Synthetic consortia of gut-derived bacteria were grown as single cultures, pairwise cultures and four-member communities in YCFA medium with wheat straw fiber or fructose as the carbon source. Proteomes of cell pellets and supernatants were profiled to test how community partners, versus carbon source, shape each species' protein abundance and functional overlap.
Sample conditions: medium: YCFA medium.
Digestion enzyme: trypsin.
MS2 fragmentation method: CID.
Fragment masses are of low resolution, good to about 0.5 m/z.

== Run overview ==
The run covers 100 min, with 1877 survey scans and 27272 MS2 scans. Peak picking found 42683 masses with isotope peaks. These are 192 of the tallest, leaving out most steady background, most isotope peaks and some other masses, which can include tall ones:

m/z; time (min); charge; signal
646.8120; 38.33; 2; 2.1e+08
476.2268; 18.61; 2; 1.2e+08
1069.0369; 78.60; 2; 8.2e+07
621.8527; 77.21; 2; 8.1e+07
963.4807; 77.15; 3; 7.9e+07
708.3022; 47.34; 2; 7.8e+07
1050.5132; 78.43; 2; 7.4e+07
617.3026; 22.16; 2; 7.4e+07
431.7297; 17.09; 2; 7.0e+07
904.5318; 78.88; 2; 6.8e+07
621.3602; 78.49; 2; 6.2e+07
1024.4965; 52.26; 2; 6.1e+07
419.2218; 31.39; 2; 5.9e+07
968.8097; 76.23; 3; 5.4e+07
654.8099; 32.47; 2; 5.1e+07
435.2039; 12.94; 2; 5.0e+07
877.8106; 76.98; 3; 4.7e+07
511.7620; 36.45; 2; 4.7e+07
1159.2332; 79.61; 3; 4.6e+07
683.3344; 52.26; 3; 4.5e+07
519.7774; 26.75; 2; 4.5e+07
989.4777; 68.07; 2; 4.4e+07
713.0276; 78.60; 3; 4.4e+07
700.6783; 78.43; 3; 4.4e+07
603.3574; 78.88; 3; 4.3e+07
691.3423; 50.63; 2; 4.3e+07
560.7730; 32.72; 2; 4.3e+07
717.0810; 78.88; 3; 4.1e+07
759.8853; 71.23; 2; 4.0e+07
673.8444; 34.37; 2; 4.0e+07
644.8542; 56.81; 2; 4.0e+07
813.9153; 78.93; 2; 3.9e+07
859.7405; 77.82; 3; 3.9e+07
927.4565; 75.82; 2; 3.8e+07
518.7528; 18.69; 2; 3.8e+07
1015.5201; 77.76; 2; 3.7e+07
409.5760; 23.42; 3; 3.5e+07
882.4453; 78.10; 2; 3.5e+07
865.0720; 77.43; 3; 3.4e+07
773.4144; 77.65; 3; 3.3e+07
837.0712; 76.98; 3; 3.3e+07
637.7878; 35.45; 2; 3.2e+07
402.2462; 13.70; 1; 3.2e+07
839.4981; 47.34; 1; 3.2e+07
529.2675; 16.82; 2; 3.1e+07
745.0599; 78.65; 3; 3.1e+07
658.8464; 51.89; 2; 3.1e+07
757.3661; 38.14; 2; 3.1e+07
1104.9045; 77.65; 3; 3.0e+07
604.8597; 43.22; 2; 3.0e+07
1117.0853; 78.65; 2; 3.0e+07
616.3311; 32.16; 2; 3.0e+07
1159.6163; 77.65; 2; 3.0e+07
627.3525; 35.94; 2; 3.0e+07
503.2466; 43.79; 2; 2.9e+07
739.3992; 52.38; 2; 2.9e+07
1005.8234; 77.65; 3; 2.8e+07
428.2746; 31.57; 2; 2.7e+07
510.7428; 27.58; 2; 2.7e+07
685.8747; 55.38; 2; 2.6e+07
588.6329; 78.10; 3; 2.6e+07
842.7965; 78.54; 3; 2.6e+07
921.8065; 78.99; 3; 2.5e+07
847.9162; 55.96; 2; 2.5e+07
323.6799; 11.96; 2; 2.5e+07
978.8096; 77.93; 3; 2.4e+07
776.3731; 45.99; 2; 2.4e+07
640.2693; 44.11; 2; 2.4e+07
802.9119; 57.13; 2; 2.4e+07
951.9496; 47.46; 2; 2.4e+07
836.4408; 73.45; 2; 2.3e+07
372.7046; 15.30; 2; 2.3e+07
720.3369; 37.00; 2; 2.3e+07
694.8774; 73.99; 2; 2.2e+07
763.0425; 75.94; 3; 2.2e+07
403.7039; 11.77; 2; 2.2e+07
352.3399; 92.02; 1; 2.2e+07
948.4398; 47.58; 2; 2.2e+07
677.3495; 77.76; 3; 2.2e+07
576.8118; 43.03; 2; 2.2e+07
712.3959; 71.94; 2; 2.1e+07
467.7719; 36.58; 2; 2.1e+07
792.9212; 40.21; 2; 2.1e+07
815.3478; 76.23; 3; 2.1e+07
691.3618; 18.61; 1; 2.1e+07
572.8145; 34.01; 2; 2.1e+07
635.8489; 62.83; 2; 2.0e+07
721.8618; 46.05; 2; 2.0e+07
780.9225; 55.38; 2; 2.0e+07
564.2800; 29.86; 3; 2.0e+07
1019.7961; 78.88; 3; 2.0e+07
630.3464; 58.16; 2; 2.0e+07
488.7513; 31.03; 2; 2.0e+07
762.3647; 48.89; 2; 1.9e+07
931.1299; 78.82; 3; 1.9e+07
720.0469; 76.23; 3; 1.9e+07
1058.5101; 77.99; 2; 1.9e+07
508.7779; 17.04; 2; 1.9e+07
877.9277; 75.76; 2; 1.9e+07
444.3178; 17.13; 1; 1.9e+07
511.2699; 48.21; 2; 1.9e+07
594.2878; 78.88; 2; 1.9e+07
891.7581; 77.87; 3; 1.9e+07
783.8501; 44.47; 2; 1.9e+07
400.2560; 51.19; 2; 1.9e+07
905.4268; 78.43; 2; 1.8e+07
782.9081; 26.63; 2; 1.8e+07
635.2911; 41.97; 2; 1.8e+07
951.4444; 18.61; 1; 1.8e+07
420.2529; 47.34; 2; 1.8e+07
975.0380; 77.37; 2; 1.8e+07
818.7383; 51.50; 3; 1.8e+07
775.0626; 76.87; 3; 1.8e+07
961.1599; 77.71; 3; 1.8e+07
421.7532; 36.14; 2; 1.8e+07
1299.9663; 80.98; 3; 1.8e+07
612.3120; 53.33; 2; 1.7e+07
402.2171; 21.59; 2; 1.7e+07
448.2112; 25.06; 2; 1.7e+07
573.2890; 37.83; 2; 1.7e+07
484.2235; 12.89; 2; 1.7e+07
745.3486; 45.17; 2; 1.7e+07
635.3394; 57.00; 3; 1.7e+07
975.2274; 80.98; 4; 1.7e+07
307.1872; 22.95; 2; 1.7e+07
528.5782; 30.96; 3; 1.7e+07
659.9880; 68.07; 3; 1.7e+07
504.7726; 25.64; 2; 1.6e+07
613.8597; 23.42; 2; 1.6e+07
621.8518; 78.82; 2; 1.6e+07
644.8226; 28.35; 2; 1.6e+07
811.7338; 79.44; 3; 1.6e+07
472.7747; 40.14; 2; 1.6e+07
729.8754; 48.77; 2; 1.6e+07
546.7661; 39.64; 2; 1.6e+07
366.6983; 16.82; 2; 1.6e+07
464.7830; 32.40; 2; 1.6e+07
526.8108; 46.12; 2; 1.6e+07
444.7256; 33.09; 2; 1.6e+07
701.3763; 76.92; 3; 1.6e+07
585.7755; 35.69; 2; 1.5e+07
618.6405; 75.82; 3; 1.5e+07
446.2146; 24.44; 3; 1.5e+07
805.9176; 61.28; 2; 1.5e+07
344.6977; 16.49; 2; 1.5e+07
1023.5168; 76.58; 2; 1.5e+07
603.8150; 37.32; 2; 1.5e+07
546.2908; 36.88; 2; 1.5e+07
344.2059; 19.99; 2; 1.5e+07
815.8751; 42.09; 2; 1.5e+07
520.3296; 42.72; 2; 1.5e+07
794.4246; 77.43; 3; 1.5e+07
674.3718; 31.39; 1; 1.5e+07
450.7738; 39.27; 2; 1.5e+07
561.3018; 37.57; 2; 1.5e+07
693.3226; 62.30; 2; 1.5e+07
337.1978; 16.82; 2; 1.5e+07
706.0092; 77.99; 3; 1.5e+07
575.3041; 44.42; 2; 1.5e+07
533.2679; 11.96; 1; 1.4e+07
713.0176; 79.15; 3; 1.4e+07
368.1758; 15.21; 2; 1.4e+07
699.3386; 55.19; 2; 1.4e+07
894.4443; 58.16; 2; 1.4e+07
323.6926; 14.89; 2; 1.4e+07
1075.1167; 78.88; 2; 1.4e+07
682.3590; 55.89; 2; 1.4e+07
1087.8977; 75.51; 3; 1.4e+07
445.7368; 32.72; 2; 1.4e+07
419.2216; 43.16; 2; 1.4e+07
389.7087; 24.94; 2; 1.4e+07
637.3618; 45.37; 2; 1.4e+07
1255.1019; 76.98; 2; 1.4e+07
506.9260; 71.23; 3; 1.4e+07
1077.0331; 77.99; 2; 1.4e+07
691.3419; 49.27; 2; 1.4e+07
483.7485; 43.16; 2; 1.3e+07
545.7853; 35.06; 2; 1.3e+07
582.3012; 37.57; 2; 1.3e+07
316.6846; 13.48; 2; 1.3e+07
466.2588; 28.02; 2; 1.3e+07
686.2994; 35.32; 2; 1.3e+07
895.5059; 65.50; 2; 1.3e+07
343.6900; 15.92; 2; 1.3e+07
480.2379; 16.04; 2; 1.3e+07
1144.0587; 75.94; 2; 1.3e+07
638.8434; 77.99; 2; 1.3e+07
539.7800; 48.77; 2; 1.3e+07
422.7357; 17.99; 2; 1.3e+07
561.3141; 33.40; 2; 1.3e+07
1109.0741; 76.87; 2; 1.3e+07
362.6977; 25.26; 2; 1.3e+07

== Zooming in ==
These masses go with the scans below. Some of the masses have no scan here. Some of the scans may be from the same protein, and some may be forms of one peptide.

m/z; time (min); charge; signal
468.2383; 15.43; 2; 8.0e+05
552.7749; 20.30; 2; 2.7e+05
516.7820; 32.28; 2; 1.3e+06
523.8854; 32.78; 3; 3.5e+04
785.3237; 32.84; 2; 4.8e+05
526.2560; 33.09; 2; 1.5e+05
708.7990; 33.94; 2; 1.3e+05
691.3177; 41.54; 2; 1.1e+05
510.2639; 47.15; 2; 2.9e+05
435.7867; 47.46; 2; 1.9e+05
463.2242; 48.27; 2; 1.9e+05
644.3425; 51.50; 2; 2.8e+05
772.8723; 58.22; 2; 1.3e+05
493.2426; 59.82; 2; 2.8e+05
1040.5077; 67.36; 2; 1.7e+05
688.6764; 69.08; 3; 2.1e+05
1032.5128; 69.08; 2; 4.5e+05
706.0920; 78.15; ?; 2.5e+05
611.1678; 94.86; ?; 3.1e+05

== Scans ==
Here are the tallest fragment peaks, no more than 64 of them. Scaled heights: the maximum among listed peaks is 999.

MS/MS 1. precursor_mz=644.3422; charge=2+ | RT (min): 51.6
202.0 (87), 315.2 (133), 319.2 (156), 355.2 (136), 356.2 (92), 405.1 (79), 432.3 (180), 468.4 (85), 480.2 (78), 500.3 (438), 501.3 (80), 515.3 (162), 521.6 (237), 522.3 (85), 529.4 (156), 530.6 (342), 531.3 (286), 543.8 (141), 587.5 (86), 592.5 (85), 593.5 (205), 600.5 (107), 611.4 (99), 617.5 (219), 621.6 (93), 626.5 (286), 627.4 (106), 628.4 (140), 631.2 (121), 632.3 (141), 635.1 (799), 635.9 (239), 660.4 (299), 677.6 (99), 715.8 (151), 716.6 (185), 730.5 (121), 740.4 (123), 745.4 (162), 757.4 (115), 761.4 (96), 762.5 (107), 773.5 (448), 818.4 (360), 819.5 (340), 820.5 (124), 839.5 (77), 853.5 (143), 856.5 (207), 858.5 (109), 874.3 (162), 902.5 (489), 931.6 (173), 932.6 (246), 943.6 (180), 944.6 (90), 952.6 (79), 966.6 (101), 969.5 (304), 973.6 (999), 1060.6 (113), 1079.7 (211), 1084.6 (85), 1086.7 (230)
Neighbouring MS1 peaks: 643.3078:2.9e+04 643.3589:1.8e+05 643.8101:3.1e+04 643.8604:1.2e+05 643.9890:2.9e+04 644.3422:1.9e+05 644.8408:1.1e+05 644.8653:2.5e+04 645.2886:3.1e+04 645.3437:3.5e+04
Peak labels: y3 319.2, y4 432.3, y5 531.3, y6 660.4, y7 773.5, y8 902.5, y9 973.6, y10 1086.7, y10++ 543.8, b2 202.0, b3 315.2, b5 515.3, b6 628.4, b7 757.4, b8 856.5, b9 969.5, b10 1084.6, b6-NH3 611.4, b7-NH3 740.4, b8-NH3 839.5, b9-NH3 952.6, parent-H2O++ 635.1
Likeliest peptide: SNIAELEVIDGK
How sure: near certain
Other possibilities: none found
Protein: Beta-galactosidase (SAMN02745229_03263, A0A1M6C3T4, Butyrivibrio fibrisolvens)

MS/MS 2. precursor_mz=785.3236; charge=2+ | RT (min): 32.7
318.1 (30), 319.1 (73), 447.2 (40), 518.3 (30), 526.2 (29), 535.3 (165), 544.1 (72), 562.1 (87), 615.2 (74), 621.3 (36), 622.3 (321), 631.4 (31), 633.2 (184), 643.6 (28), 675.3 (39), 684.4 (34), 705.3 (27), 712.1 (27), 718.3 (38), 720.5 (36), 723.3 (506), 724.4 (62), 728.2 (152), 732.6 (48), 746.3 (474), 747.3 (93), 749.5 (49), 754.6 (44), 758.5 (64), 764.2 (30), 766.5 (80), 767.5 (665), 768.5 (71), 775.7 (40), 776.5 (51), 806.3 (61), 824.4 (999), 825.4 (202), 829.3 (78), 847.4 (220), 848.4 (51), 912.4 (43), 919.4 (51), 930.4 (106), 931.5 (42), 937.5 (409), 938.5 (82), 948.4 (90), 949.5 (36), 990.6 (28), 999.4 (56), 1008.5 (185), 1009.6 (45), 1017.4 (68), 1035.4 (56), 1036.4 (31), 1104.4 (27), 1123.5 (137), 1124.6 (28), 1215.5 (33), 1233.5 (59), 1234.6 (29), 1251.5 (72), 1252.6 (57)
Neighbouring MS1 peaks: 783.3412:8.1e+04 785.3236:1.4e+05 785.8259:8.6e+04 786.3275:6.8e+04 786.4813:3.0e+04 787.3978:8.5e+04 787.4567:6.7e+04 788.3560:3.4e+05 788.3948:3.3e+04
Peak labels: y3 319.1, y5 535.3, y6 622.3, y7 723.3, y8 824.4, y9 937.5, y10 1008.5, y11 1123.5, y13++ 684.4, b3 318.1, b4 447.2, b5 562.1, b6 633.2, b7 746.3, b8 847.4, b9 948.4, b10 1035.4, b12 1251.5, y5-NH3 518.3, y7-H2O 705.3, y8-H2O 806.3, y9-H2O 919.4, y10-H2O 990.6, b5-H2O 544.1, b6-H2O 615.2, b8-H2O 829.3, b9-H2O 930.4, b10-H2O 1017.4, b12-H2O 1233.5, a7 718.3, b7-H2O or y14++ 728.2, parent-H2O++ 776.5, y7 M+1 724.4, b7 M+1 747.3, y8 M+1 825.4, b8 M+1 848.4, b9-H2O M+1 931.5, y9 M+1 938.5, b9 M+1 949.5, y10 M+1 1009.6, b10 M+1 1036.4, y11 M+1 1124.6
Likeliest peptide: DSDEDALTTSSEN[Deamidated]GK
How sure: very likely
Other possibilities: none found
Protein: ABC-type Na+ efflux pump, permease component (SAMN02745229_03654, A0A1M6E468, Butyrivibrio fibrisolvens)

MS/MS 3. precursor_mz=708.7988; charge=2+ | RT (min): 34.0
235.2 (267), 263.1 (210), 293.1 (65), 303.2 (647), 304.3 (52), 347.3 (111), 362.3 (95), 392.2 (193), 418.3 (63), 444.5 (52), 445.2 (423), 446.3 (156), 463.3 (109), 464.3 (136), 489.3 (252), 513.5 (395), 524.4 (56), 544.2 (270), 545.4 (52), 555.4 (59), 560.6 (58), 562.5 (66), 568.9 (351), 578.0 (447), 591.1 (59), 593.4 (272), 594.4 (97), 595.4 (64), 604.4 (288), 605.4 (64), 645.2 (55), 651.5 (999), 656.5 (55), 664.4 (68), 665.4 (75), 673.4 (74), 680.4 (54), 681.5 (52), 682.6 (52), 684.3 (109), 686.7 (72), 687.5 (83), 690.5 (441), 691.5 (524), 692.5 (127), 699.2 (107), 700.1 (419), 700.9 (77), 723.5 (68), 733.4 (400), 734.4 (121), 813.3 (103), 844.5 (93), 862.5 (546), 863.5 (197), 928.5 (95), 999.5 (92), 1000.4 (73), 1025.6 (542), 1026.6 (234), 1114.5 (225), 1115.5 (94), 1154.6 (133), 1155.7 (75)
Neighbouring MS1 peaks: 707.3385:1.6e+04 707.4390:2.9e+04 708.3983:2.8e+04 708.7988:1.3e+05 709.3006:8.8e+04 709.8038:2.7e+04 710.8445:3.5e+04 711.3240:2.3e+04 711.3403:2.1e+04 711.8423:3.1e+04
Peak labels: y2 303.2, y3 418.3, y4 489.3, y5 604.4, y6 733.4, y7 862.5, y8 1025.6, y8++ 513.5, y9 1154.6, y9++ 578.0, y10++ 651.5, b2 263.1, b3 392.2, b4 555.4, b5 684.3, b6 813.3, b7 928.5, b8 999.5, b9 1114.5, y7-H2O 844.5, a2 235.2, parent-H2O++ 700.1, y5 M+1 605.4, y6 M+1 734.4, y7 M+1 863.5, b8 M+1 1000.4, y8 M+1 1026.6, b9 M+1 1115.5, y9 M+1 1155.7
Likeliest peptide: DFEYEEDADKR
How sure: near certain
Other possibilities: none found
Protein: Beta-galactosidase (SAMN02745229_03263, A0A1M6C3T4, Butyrivibrio fibrisolvens)

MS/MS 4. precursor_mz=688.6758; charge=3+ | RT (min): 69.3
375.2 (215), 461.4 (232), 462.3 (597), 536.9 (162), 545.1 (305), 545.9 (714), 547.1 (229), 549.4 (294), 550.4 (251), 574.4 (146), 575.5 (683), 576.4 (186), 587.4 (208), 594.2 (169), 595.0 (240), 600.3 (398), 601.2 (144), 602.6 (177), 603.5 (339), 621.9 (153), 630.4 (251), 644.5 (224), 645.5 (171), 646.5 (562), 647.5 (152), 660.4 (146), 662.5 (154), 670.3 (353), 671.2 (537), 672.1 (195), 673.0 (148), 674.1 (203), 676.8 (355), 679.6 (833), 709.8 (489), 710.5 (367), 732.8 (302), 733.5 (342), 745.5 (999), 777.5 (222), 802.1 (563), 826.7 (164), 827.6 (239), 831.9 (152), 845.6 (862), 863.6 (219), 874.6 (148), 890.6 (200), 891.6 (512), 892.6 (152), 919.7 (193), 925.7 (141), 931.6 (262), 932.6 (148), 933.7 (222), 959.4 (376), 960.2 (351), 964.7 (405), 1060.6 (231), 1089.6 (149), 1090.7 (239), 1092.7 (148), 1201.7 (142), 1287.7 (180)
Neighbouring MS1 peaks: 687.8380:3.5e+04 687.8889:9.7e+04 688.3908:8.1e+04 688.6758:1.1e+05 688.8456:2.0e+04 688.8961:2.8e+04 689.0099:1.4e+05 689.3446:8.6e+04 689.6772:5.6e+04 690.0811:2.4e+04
Peak labels: y3 375.2, y4 462.3, y5 575.5, y6 646.5, y7 777.5, y8 891.6, y13++ 732.8, b6 600.3, b9 931.6, b10 1060.6, b11++ 587.4, b12 1287.7, b12++ 644.5, b13++ 709.8, b14++ 745.5, b15++ 802.1, b16++ 845.6, b18++ 959.4, y5 M+1 576.4, b6 M+1 601.2, y6 M+1 647.5, y8 M+1 892.6, b9 M+1 932.6
Likeliest peptide: IASTNISEDELNMAISDIK
How sure: near certain
Other possibilities: none found
Protein: ABC-type Na+ efflux pump, permease component (SAMN02745229_03654, A0A1M6E468, Butyrivibrio fibrisolvens)

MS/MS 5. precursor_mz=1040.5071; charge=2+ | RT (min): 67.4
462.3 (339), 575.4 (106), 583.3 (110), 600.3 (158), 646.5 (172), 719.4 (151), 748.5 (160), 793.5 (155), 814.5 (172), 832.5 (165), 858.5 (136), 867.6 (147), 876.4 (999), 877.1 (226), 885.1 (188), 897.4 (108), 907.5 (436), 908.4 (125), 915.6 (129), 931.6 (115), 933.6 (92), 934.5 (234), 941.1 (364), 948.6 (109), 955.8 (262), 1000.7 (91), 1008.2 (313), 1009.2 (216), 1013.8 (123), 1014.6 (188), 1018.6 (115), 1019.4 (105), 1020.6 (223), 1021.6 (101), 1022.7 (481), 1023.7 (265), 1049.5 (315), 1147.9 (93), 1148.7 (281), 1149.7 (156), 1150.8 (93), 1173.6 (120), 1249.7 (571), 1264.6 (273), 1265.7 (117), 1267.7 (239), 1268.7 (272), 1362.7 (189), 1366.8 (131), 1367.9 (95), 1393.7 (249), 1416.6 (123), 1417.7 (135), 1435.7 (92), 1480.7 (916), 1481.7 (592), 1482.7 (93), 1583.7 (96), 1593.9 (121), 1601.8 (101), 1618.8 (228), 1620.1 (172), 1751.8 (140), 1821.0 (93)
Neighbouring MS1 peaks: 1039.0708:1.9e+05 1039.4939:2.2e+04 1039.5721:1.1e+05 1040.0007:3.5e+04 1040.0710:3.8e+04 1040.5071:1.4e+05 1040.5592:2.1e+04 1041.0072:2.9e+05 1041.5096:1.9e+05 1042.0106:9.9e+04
Against scan 4, the neutral mass is about 15.99 Da heavier. Shared peaks include that scan's b6, y4, y5 and y6. Moved by the same mass: scan 4's y7 to 793.5, y8 to 907.5.
Peak labels: y4 462.3, y5 575.4, y6 646.5, y7 793.5, y8 907.5, y9 1020.6, y11 1264.6, y12 1393.7, y13 1480.7, y14 1593.9, y17++ 948.6, b6 600.3, b11 1173.6, b15 1618.8, b6-NH3 583.3, b13-H2O 1416.6, b13-NH3 1417.7, b15-NH3 1601.8, y8 M+1 908.4, y9 M+1 1021.6, y11 M+1 1265.7, y13 M+1 1481.7
Likeliest peptide: IASTNISEDELNM[Oxidation]AISDIK
How sure: near certain
Other possibilities: none found
Protein: ABC-type Na+ efflux pump, permease component (SAMN02745229_03654, A0A1M6E468, Butyrivibrio fibrisolvens)

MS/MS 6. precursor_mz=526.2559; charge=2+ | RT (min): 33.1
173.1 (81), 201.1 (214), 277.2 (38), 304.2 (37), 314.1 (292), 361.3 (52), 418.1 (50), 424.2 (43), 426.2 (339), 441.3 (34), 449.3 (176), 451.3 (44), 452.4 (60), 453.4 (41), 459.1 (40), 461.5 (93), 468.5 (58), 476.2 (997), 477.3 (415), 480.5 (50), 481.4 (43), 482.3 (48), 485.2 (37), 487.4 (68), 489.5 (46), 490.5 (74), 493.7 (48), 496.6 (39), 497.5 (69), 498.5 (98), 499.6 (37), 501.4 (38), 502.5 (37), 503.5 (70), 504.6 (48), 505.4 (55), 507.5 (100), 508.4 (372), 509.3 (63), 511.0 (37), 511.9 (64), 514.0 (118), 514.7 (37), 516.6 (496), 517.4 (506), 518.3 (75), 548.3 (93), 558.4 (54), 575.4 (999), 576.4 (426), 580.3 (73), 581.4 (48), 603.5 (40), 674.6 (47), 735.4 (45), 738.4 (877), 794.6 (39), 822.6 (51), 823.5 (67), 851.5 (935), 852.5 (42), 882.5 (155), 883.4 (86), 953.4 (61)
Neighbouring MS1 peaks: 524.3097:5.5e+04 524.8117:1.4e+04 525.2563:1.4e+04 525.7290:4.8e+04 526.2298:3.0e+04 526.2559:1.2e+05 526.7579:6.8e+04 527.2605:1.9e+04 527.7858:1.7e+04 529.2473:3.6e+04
Peak labels: y2 304.2, y3 361.3, y4 476.2, y5 575.4, y6 738.4, y7 851.5, y7++ 426.2, b2 201.1, b3 314.1, a2 173.1, a4 449.3, a5 548.3, parent-H2O++ 517.4, y7 M+1 852.5
Likeliest peptide: AELYVN[Deamidated]GER
How sure: near certain
Other possibilities: none found
Protein: Beta-galactosidase (SAMN02745229_03263, A0A1M6C3T4, Butyrivibrio fibrisolvens)

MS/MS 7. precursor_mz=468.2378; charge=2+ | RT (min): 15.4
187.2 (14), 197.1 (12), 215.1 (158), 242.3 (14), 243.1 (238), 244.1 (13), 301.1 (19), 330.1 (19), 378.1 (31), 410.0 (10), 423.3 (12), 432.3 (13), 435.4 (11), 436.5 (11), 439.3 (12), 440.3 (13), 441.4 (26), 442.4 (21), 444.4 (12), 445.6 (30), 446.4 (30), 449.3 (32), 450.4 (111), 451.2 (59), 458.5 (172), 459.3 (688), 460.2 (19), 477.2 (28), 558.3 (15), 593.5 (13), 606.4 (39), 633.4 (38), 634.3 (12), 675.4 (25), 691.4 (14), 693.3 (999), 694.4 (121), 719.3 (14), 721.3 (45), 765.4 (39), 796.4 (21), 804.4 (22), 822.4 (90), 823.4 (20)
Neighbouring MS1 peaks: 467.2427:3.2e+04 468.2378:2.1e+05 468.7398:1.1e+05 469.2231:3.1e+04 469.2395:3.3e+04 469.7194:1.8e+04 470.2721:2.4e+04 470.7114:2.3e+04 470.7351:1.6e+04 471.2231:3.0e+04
Peak labels: y4 378.1, y5 477.2, y6 606.4, y7 693.3, y8 822.4, b2 243.1, y7-H2O 675.4, y8-H2O 804.4, a2 215.1, parent-H2O++ 459.3, y7 M+1 694.4, y8 M+1 823.4
Likeliest peptide: IESEVSGSK
How sure: near certain
Other possibilities: none found
Protein: Beta-galactosidase (SAMN02745229_03263, A0A1M6C3T4, Butyrivibrio fibrisolvens)

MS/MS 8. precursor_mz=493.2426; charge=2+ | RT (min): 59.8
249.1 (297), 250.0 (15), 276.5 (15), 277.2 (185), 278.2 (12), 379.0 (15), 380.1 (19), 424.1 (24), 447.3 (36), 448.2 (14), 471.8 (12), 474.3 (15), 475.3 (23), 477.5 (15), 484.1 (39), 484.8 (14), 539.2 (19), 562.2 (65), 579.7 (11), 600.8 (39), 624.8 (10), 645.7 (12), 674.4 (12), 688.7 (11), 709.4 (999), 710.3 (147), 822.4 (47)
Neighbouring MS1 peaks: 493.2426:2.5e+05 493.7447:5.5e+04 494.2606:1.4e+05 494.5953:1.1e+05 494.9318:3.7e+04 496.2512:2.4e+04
Peak labels: y4 447.3, y5 562.2, y6 709.4, y7 822.4, b2 277.2, b3 424.1, b4 539.2, a2 249.1, y4 M+1 448.2, y6 M+1 710.3
Likeliest peptide: YLFDGGWK
How sure: near certain
Other possibilities: none found
Protein: Beta-galactosidase (SAMN02745229_03263, A0A1M6C3T4, Butyrivibrio fibrisolvens)

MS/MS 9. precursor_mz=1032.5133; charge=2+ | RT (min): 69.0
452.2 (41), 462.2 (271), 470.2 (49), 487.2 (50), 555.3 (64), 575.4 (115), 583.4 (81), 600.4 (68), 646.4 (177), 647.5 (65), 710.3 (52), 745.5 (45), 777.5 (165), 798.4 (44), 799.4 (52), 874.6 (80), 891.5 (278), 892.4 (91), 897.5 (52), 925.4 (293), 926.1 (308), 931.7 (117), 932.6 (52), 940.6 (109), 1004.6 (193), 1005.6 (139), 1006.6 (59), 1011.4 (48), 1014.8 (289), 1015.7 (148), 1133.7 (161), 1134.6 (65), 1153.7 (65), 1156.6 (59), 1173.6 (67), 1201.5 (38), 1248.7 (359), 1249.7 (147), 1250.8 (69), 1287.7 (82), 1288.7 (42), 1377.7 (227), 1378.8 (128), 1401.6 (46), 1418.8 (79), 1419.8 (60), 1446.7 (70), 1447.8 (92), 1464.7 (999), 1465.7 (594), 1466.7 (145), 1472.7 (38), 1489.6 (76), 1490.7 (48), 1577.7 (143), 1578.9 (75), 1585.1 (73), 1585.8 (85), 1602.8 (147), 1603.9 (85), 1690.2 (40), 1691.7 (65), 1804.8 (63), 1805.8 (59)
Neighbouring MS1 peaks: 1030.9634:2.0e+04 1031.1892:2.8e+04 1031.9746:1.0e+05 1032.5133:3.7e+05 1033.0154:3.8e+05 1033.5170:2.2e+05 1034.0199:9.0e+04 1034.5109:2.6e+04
Same neutral mass as scan 4, at another charge and at about the same time. The peaks in common include that scan's b6, b12, y4, y5, y6, y7 and y8.
Peak labels: y4 462.2, y5 575.4, y6 646.4, y7 777.5, y8 891.5, y9 1004.6, y10 1133.7, y11 1248.7, y12 1377.7, y13 1464.7, y14 1577.7, y15 1691.7, y17++ 940.6, b5 487.2, b6 600.4, b11 1173.6, b12 1287.7, b13 1418.8, b14 1489.6, b15 1602.8, b17 1804.8, y13-H2O 1446.7, b5-NH3 470.2, b6-NH3 583.4, b8-H2O 798.4, b8-NH3 799.4, b11-NH3 1156.6, b13-NH3 1401.6, b14-NH3 1472.7, b15-NH3 1585.8, y6 M+1 647.5, y8 M+1 892.4, y9 M+1 1005.6, y10 M+1 1134.6, y11 M+1 1249.7, b12 M+1 1288.7, y12 M+1 1378.8, b13 M+1 1419.8, y13 M+1 1465.7, b14 M+1 1490.7, y14 M+1 1578.9, b15 M+1 1603.9, b17 M+1 1805.8
Likeliest peptide: IASTNISEDELNMAISDIK
How sure: near certain
Other possibilities: none found
Protein: ABC-type Na+ efflux pump, permease component (SAMN02745229_03654, A0A1M6E468, Butyrivibrio fibrisolvens)

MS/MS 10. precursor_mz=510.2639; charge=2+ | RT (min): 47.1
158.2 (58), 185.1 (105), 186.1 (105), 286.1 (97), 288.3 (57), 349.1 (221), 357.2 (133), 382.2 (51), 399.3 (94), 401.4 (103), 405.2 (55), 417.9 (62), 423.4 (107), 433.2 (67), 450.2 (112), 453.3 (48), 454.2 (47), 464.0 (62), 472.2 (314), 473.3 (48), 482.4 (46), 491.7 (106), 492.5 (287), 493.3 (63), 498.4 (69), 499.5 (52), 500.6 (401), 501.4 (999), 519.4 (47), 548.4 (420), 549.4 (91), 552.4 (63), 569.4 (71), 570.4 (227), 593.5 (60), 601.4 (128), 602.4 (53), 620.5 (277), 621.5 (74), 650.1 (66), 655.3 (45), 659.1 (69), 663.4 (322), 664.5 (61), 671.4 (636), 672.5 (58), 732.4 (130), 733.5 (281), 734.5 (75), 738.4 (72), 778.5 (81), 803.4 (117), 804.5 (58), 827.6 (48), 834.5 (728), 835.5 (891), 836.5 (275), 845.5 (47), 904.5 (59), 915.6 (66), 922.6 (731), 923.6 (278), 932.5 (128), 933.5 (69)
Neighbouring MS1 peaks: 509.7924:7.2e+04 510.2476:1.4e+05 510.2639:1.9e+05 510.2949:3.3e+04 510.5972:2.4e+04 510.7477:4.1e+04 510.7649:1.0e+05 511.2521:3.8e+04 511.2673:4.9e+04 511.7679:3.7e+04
Peak labels: y2 288.3, y3 401.4, y4 548.4, y5 663.4, y6 778.5, y7 835.5, y8 922.6, b2 185.1, b4 357.2, b5 472.2, b7 732.4, b8 845.5, y1-NH3 158.2, y8-H2O 904.5, b8-H2O 827.6, parent-H2O++ 501.4, b5 M+1 473.3, y4 M+1 549.4, y5 M+1 664.5, y7 M+1 836.5, y8 M+1 923.6
Likeliest peptide: PSGDDFILR
How sure: near certain
Other possibilities: none found
Protein: Beta-galactosidase (SAMN02745229_03263, A0A1M6C3T4, Butyrivibrio fibrisolvens)

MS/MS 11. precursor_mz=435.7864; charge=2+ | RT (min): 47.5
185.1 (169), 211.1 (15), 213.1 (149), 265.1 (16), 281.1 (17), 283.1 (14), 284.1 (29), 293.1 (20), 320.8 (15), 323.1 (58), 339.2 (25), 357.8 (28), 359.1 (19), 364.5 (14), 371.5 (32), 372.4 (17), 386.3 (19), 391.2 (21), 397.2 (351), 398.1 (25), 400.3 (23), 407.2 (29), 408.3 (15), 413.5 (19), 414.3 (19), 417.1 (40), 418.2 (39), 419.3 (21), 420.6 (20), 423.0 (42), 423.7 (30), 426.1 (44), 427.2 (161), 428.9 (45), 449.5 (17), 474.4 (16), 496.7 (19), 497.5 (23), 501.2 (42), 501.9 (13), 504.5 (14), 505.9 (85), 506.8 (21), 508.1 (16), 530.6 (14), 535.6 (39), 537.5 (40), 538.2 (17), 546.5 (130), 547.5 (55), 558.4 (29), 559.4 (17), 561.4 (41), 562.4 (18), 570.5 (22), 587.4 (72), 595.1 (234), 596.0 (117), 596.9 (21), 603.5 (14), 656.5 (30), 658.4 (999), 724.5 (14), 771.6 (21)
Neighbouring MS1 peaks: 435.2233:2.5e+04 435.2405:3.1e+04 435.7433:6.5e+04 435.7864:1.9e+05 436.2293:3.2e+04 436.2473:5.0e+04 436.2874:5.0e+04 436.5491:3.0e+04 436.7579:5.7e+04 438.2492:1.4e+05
Peak labels: y5 587.4, y6 658.4, y7 771.6, b2 213.1, b3 284.1, b4 397.2, a2 185.1, b4 M+1 398.1
Likeliest peptide: VIAIDVIK
How sure: near certain
Other possibilities: none found
Protein: Beta-galactosidase (SAMN02745229_03263, A0A1M6C3T4, Butyrivibrio fibrisolvens)

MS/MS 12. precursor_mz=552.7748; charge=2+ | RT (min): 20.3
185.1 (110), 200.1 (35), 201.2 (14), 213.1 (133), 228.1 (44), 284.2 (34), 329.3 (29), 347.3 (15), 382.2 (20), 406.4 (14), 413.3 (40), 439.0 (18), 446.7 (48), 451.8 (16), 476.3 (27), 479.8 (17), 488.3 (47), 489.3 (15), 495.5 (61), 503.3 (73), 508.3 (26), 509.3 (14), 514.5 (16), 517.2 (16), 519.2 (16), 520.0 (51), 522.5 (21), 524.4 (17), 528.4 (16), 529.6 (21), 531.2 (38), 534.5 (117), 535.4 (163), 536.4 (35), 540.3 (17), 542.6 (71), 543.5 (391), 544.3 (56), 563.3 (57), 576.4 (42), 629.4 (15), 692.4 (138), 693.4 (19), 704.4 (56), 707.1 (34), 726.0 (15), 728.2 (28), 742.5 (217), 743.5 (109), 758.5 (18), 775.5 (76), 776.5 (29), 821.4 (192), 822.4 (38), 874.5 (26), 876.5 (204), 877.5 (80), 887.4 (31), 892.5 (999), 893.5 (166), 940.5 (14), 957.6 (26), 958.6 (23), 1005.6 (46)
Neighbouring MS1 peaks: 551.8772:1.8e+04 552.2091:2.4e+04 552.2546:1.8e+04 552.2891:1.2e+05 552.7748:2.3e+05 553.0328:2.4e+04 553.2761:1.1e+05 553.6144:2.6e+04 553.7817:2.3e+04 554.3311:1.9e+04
Peak labels: y4 476.3, y5 563.3, y6 692.4, y7 821.4, y8 892.5, y9 1005.6, y9++ 503.3, b2 213.1, b3 284.2, b4 413.3, b6 629.4, b8 887.4, y2-H2O 200.1, y3-H2O 329.3, y8-H2O 874.5, b5-H2O 524.4, b9-H2O 940.5, a2 185.1, parent-H2O++ 543.5, y6 M+1 693.4, y7 M+1 822.4, y8 M+1 893.5
Likeliest peptide: VLAEESEEAK
How sure: near certain
Other possibilities: none found
Protein: ABC-type Na+ efflux pump, permease component (SAMN02745229_03654, A0A1M6E468, Butyrivibrio fibrisolvens)

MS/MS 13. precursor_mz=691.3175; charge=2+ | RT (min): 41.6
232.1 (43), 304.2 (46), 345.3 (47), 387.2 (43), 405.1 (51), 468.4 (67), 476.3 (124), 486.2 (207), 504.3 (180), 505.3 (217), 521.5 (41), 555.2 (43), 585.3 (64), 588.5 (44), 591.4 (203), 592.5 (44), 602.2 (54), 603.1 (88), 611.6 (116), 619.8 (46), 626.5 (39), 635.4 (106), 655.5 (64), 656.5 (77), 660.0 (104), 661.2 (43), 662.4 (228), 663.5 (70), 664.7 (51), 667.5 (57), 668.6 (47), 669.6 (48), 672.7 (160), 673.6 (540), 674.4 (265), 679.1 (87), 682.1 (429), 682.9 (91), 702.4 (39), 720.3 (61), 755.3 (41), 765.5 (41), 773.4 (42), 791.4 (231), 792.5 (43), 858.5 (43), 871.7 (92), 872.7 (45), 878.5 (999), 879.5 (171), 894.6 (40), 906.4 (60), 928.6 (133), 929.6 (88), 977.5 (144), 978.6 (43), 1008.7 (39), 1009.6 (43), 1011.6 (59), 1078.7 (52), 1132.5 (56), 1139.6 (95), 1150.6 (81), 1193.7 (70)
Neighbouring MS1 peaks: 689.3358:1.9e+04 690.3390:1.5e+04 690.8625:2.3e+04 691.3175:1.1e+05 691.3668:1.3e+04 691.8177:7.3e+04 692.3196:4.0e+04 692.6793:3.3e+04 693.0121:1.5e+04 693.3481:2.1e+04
Peak labels: y2 232.1, y3 345.3, y4 476.3, y6 662.4, y8 878.5, y9 977.5, y10 1078.7, y11 1193.7, b3 304.2, b4 405.1, b5 504.3, b7 720.3, b9 906.4, b11 1150.6, b4-H2O 387.2, b5-H2O 486.2, b7-H2O 702.4, b11-H2O 1132.5, y5 or b6 591.4, y7 or b8 791.4, parent-H2O++ 682.1, y6 M+1 663.5, y8 M+1 879.5, y9 M+1 978.6
Likeliest peptide: TSDTVSEADMLGR
How sure: near certain
Other possibilities: none found
Protein: Ribonuclease R (rnr, A0A1M5QF92, Butyrivibrio fibrisolvens)

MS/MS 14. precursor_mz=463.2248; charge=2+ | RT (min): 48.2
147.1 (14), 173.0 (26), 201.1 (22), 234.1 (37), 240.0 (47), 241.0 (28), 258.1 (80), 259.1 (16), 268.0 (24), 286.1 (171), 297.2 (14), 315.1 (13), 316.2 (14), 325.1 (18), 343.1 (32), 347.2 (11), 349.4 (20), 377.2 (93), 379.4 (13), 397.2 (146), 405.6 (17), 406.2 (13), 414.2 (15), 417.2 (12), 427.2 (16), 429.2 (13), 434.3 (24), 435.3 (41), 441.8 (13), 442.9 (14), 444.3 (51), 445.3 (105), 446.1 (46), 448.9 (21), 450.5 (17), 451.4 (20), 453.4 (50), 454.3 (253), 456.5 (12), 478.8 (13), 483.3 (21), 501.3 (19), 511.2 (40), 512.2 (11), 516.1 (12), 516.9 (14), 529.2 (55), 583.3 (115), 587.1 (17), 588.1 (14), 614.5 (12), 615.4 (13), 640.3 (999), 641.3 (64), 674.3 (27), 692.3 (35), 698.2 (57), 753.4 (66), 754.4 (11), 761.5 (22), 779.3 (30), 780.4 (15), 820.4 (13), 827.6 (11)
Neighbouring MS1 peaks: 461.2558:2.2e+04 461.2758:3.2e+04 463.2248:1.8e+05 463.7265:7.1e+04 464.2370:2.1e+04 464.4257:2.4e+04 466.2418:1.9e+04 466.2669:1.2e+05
Peak labels: y2 234.1, y3 397.2, y4 583.3, y5 640.3, y6 753.4, y6++ 377.2, b2 173.0, b3 286.1, b4 343.1, b5 529.2, b6 692.3, b7 779.3, b3-H2O 268.0, b5-H2O 511.2, b6-H2O 674.3, a3 258.1, parent-H2O++ 454.3, b5-H2O M+1 512.2, y5 M+1 641.3, y6 M+1 754.4, b7 M+1 780.4
Likeliest peptide: DGLGWYSK
How sure: near certain
Other possibilities: none found
Protein: Beta-galactosidase (SAMN02745229_03263, A0A1M6C3T4, Butyrivibrio fibrisolvens)

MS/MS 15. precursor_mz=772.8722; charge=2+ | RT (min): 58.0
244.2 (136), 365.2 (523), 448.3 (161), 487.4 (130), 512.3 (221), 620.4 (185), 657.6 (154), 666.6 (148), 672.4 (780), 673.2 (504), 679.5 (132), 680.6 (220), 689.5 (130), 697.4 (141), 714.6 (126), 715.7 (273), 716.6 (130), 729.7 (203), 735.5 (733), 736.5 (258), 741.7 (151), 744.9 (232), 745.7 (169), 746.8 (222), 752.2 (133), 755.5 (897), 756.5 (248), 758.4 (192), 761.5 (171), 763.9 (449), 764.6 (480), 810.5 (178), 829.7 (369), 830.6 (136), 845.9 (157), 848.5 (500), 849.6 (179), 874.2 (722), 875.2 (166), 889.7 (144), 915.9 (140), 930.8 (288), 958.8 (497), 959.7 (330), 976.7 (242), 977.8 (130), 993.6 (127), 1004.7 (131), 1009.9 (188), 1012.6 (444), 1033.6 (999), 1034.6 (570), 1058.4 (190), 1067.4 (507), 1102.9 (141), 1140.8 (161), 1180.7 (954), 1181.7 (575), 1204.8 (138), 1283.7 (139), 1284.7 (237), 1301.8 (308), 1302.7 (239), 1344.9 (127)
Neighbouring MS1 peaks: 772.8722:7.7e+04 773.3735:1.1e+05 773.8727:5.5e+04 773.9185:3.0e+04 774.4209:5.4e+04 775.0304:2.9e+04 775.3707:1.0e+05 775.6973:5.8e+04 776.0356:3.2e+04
Peak labels: y2 244.2, y4 448.3, y6 620.4, y7 735.5, y8 848.5, y9 976.7, y10 1033.6, y11 1180.7, y12++ 672.4, b3 365.2, b4 512.3, b6 697.4, b7 810.5, b12 1301.8, b6-H2O 679.5, b12-H2O 1283.7, b12-NH3 1284.7, parent-H2O++ 763.9, y7 M+1 736.5, y8 M+1 849.6, y9 M+1 977.8, y10 M+1 1034.6, y11 M+1 1181.7, b12 M+1 1302.7
Likeliest peptide: NSYFGQIDTAGFPK
How sure: near certain
Other possibilities: none found
Protein: Beta-galactosidase (SAMN02745229_03263, A0A1M6C3T4, Butyrivibrio fibrisolvens)

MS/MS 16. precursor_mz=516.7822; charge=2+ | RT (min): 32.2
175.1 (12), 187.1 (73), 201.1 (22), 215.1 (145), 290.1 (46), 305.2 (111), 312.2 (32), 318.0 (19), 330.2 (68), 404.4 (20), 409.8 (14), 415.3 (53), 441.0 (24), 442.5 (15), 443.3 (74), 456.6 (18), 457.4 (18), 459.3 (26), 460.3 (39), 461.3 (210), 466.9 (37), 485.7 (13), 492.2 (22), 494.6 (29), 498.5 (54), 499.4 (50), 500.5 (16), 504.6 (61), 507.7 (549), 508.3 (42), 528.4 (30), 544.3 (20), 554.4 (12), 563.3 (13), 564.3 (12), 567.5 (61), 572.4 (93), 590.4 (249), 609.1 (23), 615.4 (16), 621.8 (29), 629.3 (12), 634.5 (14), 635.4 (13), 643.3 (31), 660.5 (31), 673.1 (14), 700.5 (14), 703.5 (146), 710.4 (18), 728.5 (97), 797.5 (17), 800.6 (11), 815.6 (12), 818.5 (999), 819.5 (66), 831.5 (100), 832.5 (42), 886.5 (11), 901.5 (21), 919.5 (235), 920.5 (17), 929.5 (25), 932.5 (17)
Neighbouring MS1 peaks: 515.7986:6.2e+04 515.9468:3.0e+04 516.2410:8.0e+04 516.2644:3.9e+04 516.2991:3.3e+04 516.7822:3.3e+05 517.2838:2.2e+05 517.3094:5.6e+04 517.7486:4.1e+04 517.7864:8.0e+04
Peak labels: y3 305.2, y5 461.3, y6 590.4, y7 703.5, y8 818.5, y9 919.5, y9++ 460.3, b2 215.1, b3 330.2, b5 572.4, b7 728.5, y2-NH3 201.1, y9-H2O 901.5, b3-H2O 312.2, a2 187.1, a4 415.3, parent-H2O++ 507.7, y8 M+1 819.5, y9 M+1 920.5
Likeliest peptide: ITDLEGVSAK
How sure: near certain
Other possibilities: none found
Protein: ABC-type Na+ efflux pump, permease component (SAMN02745229_03654, A0A1M6E468, Butyrivibrio fibrisolvens)

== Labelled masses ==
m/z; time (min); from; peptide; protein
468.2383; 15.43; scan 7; IESEVSGSK; Beta-galactosidase (A0A1M6C3T4)
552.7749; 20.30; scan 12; VLAEESEEAK; ABC-type Na+ efflux pump, permease component (A0A1M6E468)
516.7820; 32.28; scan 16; ITDLEGVSAK; ABC-type Na+ efflux pump, permease component (A0A1M6E468)
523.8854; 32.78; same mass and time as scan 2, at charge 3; DSDEDALTTSSEN[Deamidated]GK; ABC-type Na+ efflux pump, permease component (A0A1M6E468)
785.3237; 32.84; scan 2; DSDEDALTTSSEN[Deamidated]GK; ABC-type Na+ efflux pump, permease component (A0A1M6E468)
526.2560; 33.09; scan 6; AELYVN[Deamidated]GER; Beta-galactosidase (A0A1M6C3T4)
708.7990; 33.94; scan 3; DFEYEEDADKR; Beta-galactosidase (A0A1M6C3T4)
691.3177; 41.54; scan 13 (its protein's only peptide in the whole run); TSDTVSEADMLGR; rnr (rests on one peptide)
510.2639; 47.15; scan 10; PSGDDFILR; Beta-galactosidase (A0A1M6C3T4)
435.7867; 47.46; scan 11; VIAIDVIK; Beta-galactosidase (A0A1M6C3T4)
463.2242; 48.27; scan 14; DGLGWYSK; Beta-galactosidase (A0A1M6C3T4)
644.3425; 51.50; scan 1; SNIAELEVIDGK; Beta-galactosidase (A0A1M6C3T4)
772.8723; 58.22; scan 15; NSYFGQIDTAGFPK; Beta-galactosidase (A0A1M6C3T4)
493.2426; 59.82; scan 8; YLFDGGWK; Beta-galactosidase (A0A1M6C3T4)
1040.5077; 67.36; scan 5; IASTNISEDELNM[Oxidation]AISDIK; ABC-type Na+ efflux pump, permease component (A0A1M6E468)
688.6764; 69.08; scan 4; IASTNISEDELNMAISDIK; ABC-type Na+ efflux pump, permease component (A0A1M6E468)
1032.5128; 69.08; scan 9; IASTNISEDELNMAISDIK; ABC-type Na+ efflux pump, permease component (A0A1M6E468)
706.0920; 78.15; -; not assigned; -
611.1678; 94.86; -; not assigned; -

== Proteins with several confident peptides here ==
- Scans 1, 3, 6, 7, 8, 10, 11, 14 and 15: 9 peptides of Beta-galactosidase (SAMN02745229_03263, A0A1M6C3T4, Butyrivibrio fibrisolvens). These scans cover residues 3-10, 50-68, 158-175, 547-560, 605-613, 653-660 and 891-902 of its 1189 residues.
- Scans 2, 4, 5, 9, 12 and 16: 4 peptides of ABC-type Na+ efflux pump, permease component (SAMN02745229_03654, A0A1M6E468, Butyrivibrio fibrisolvens). These scans cover residues 87-96, 157-175, 179-188 and 448-462 of its 776 residues.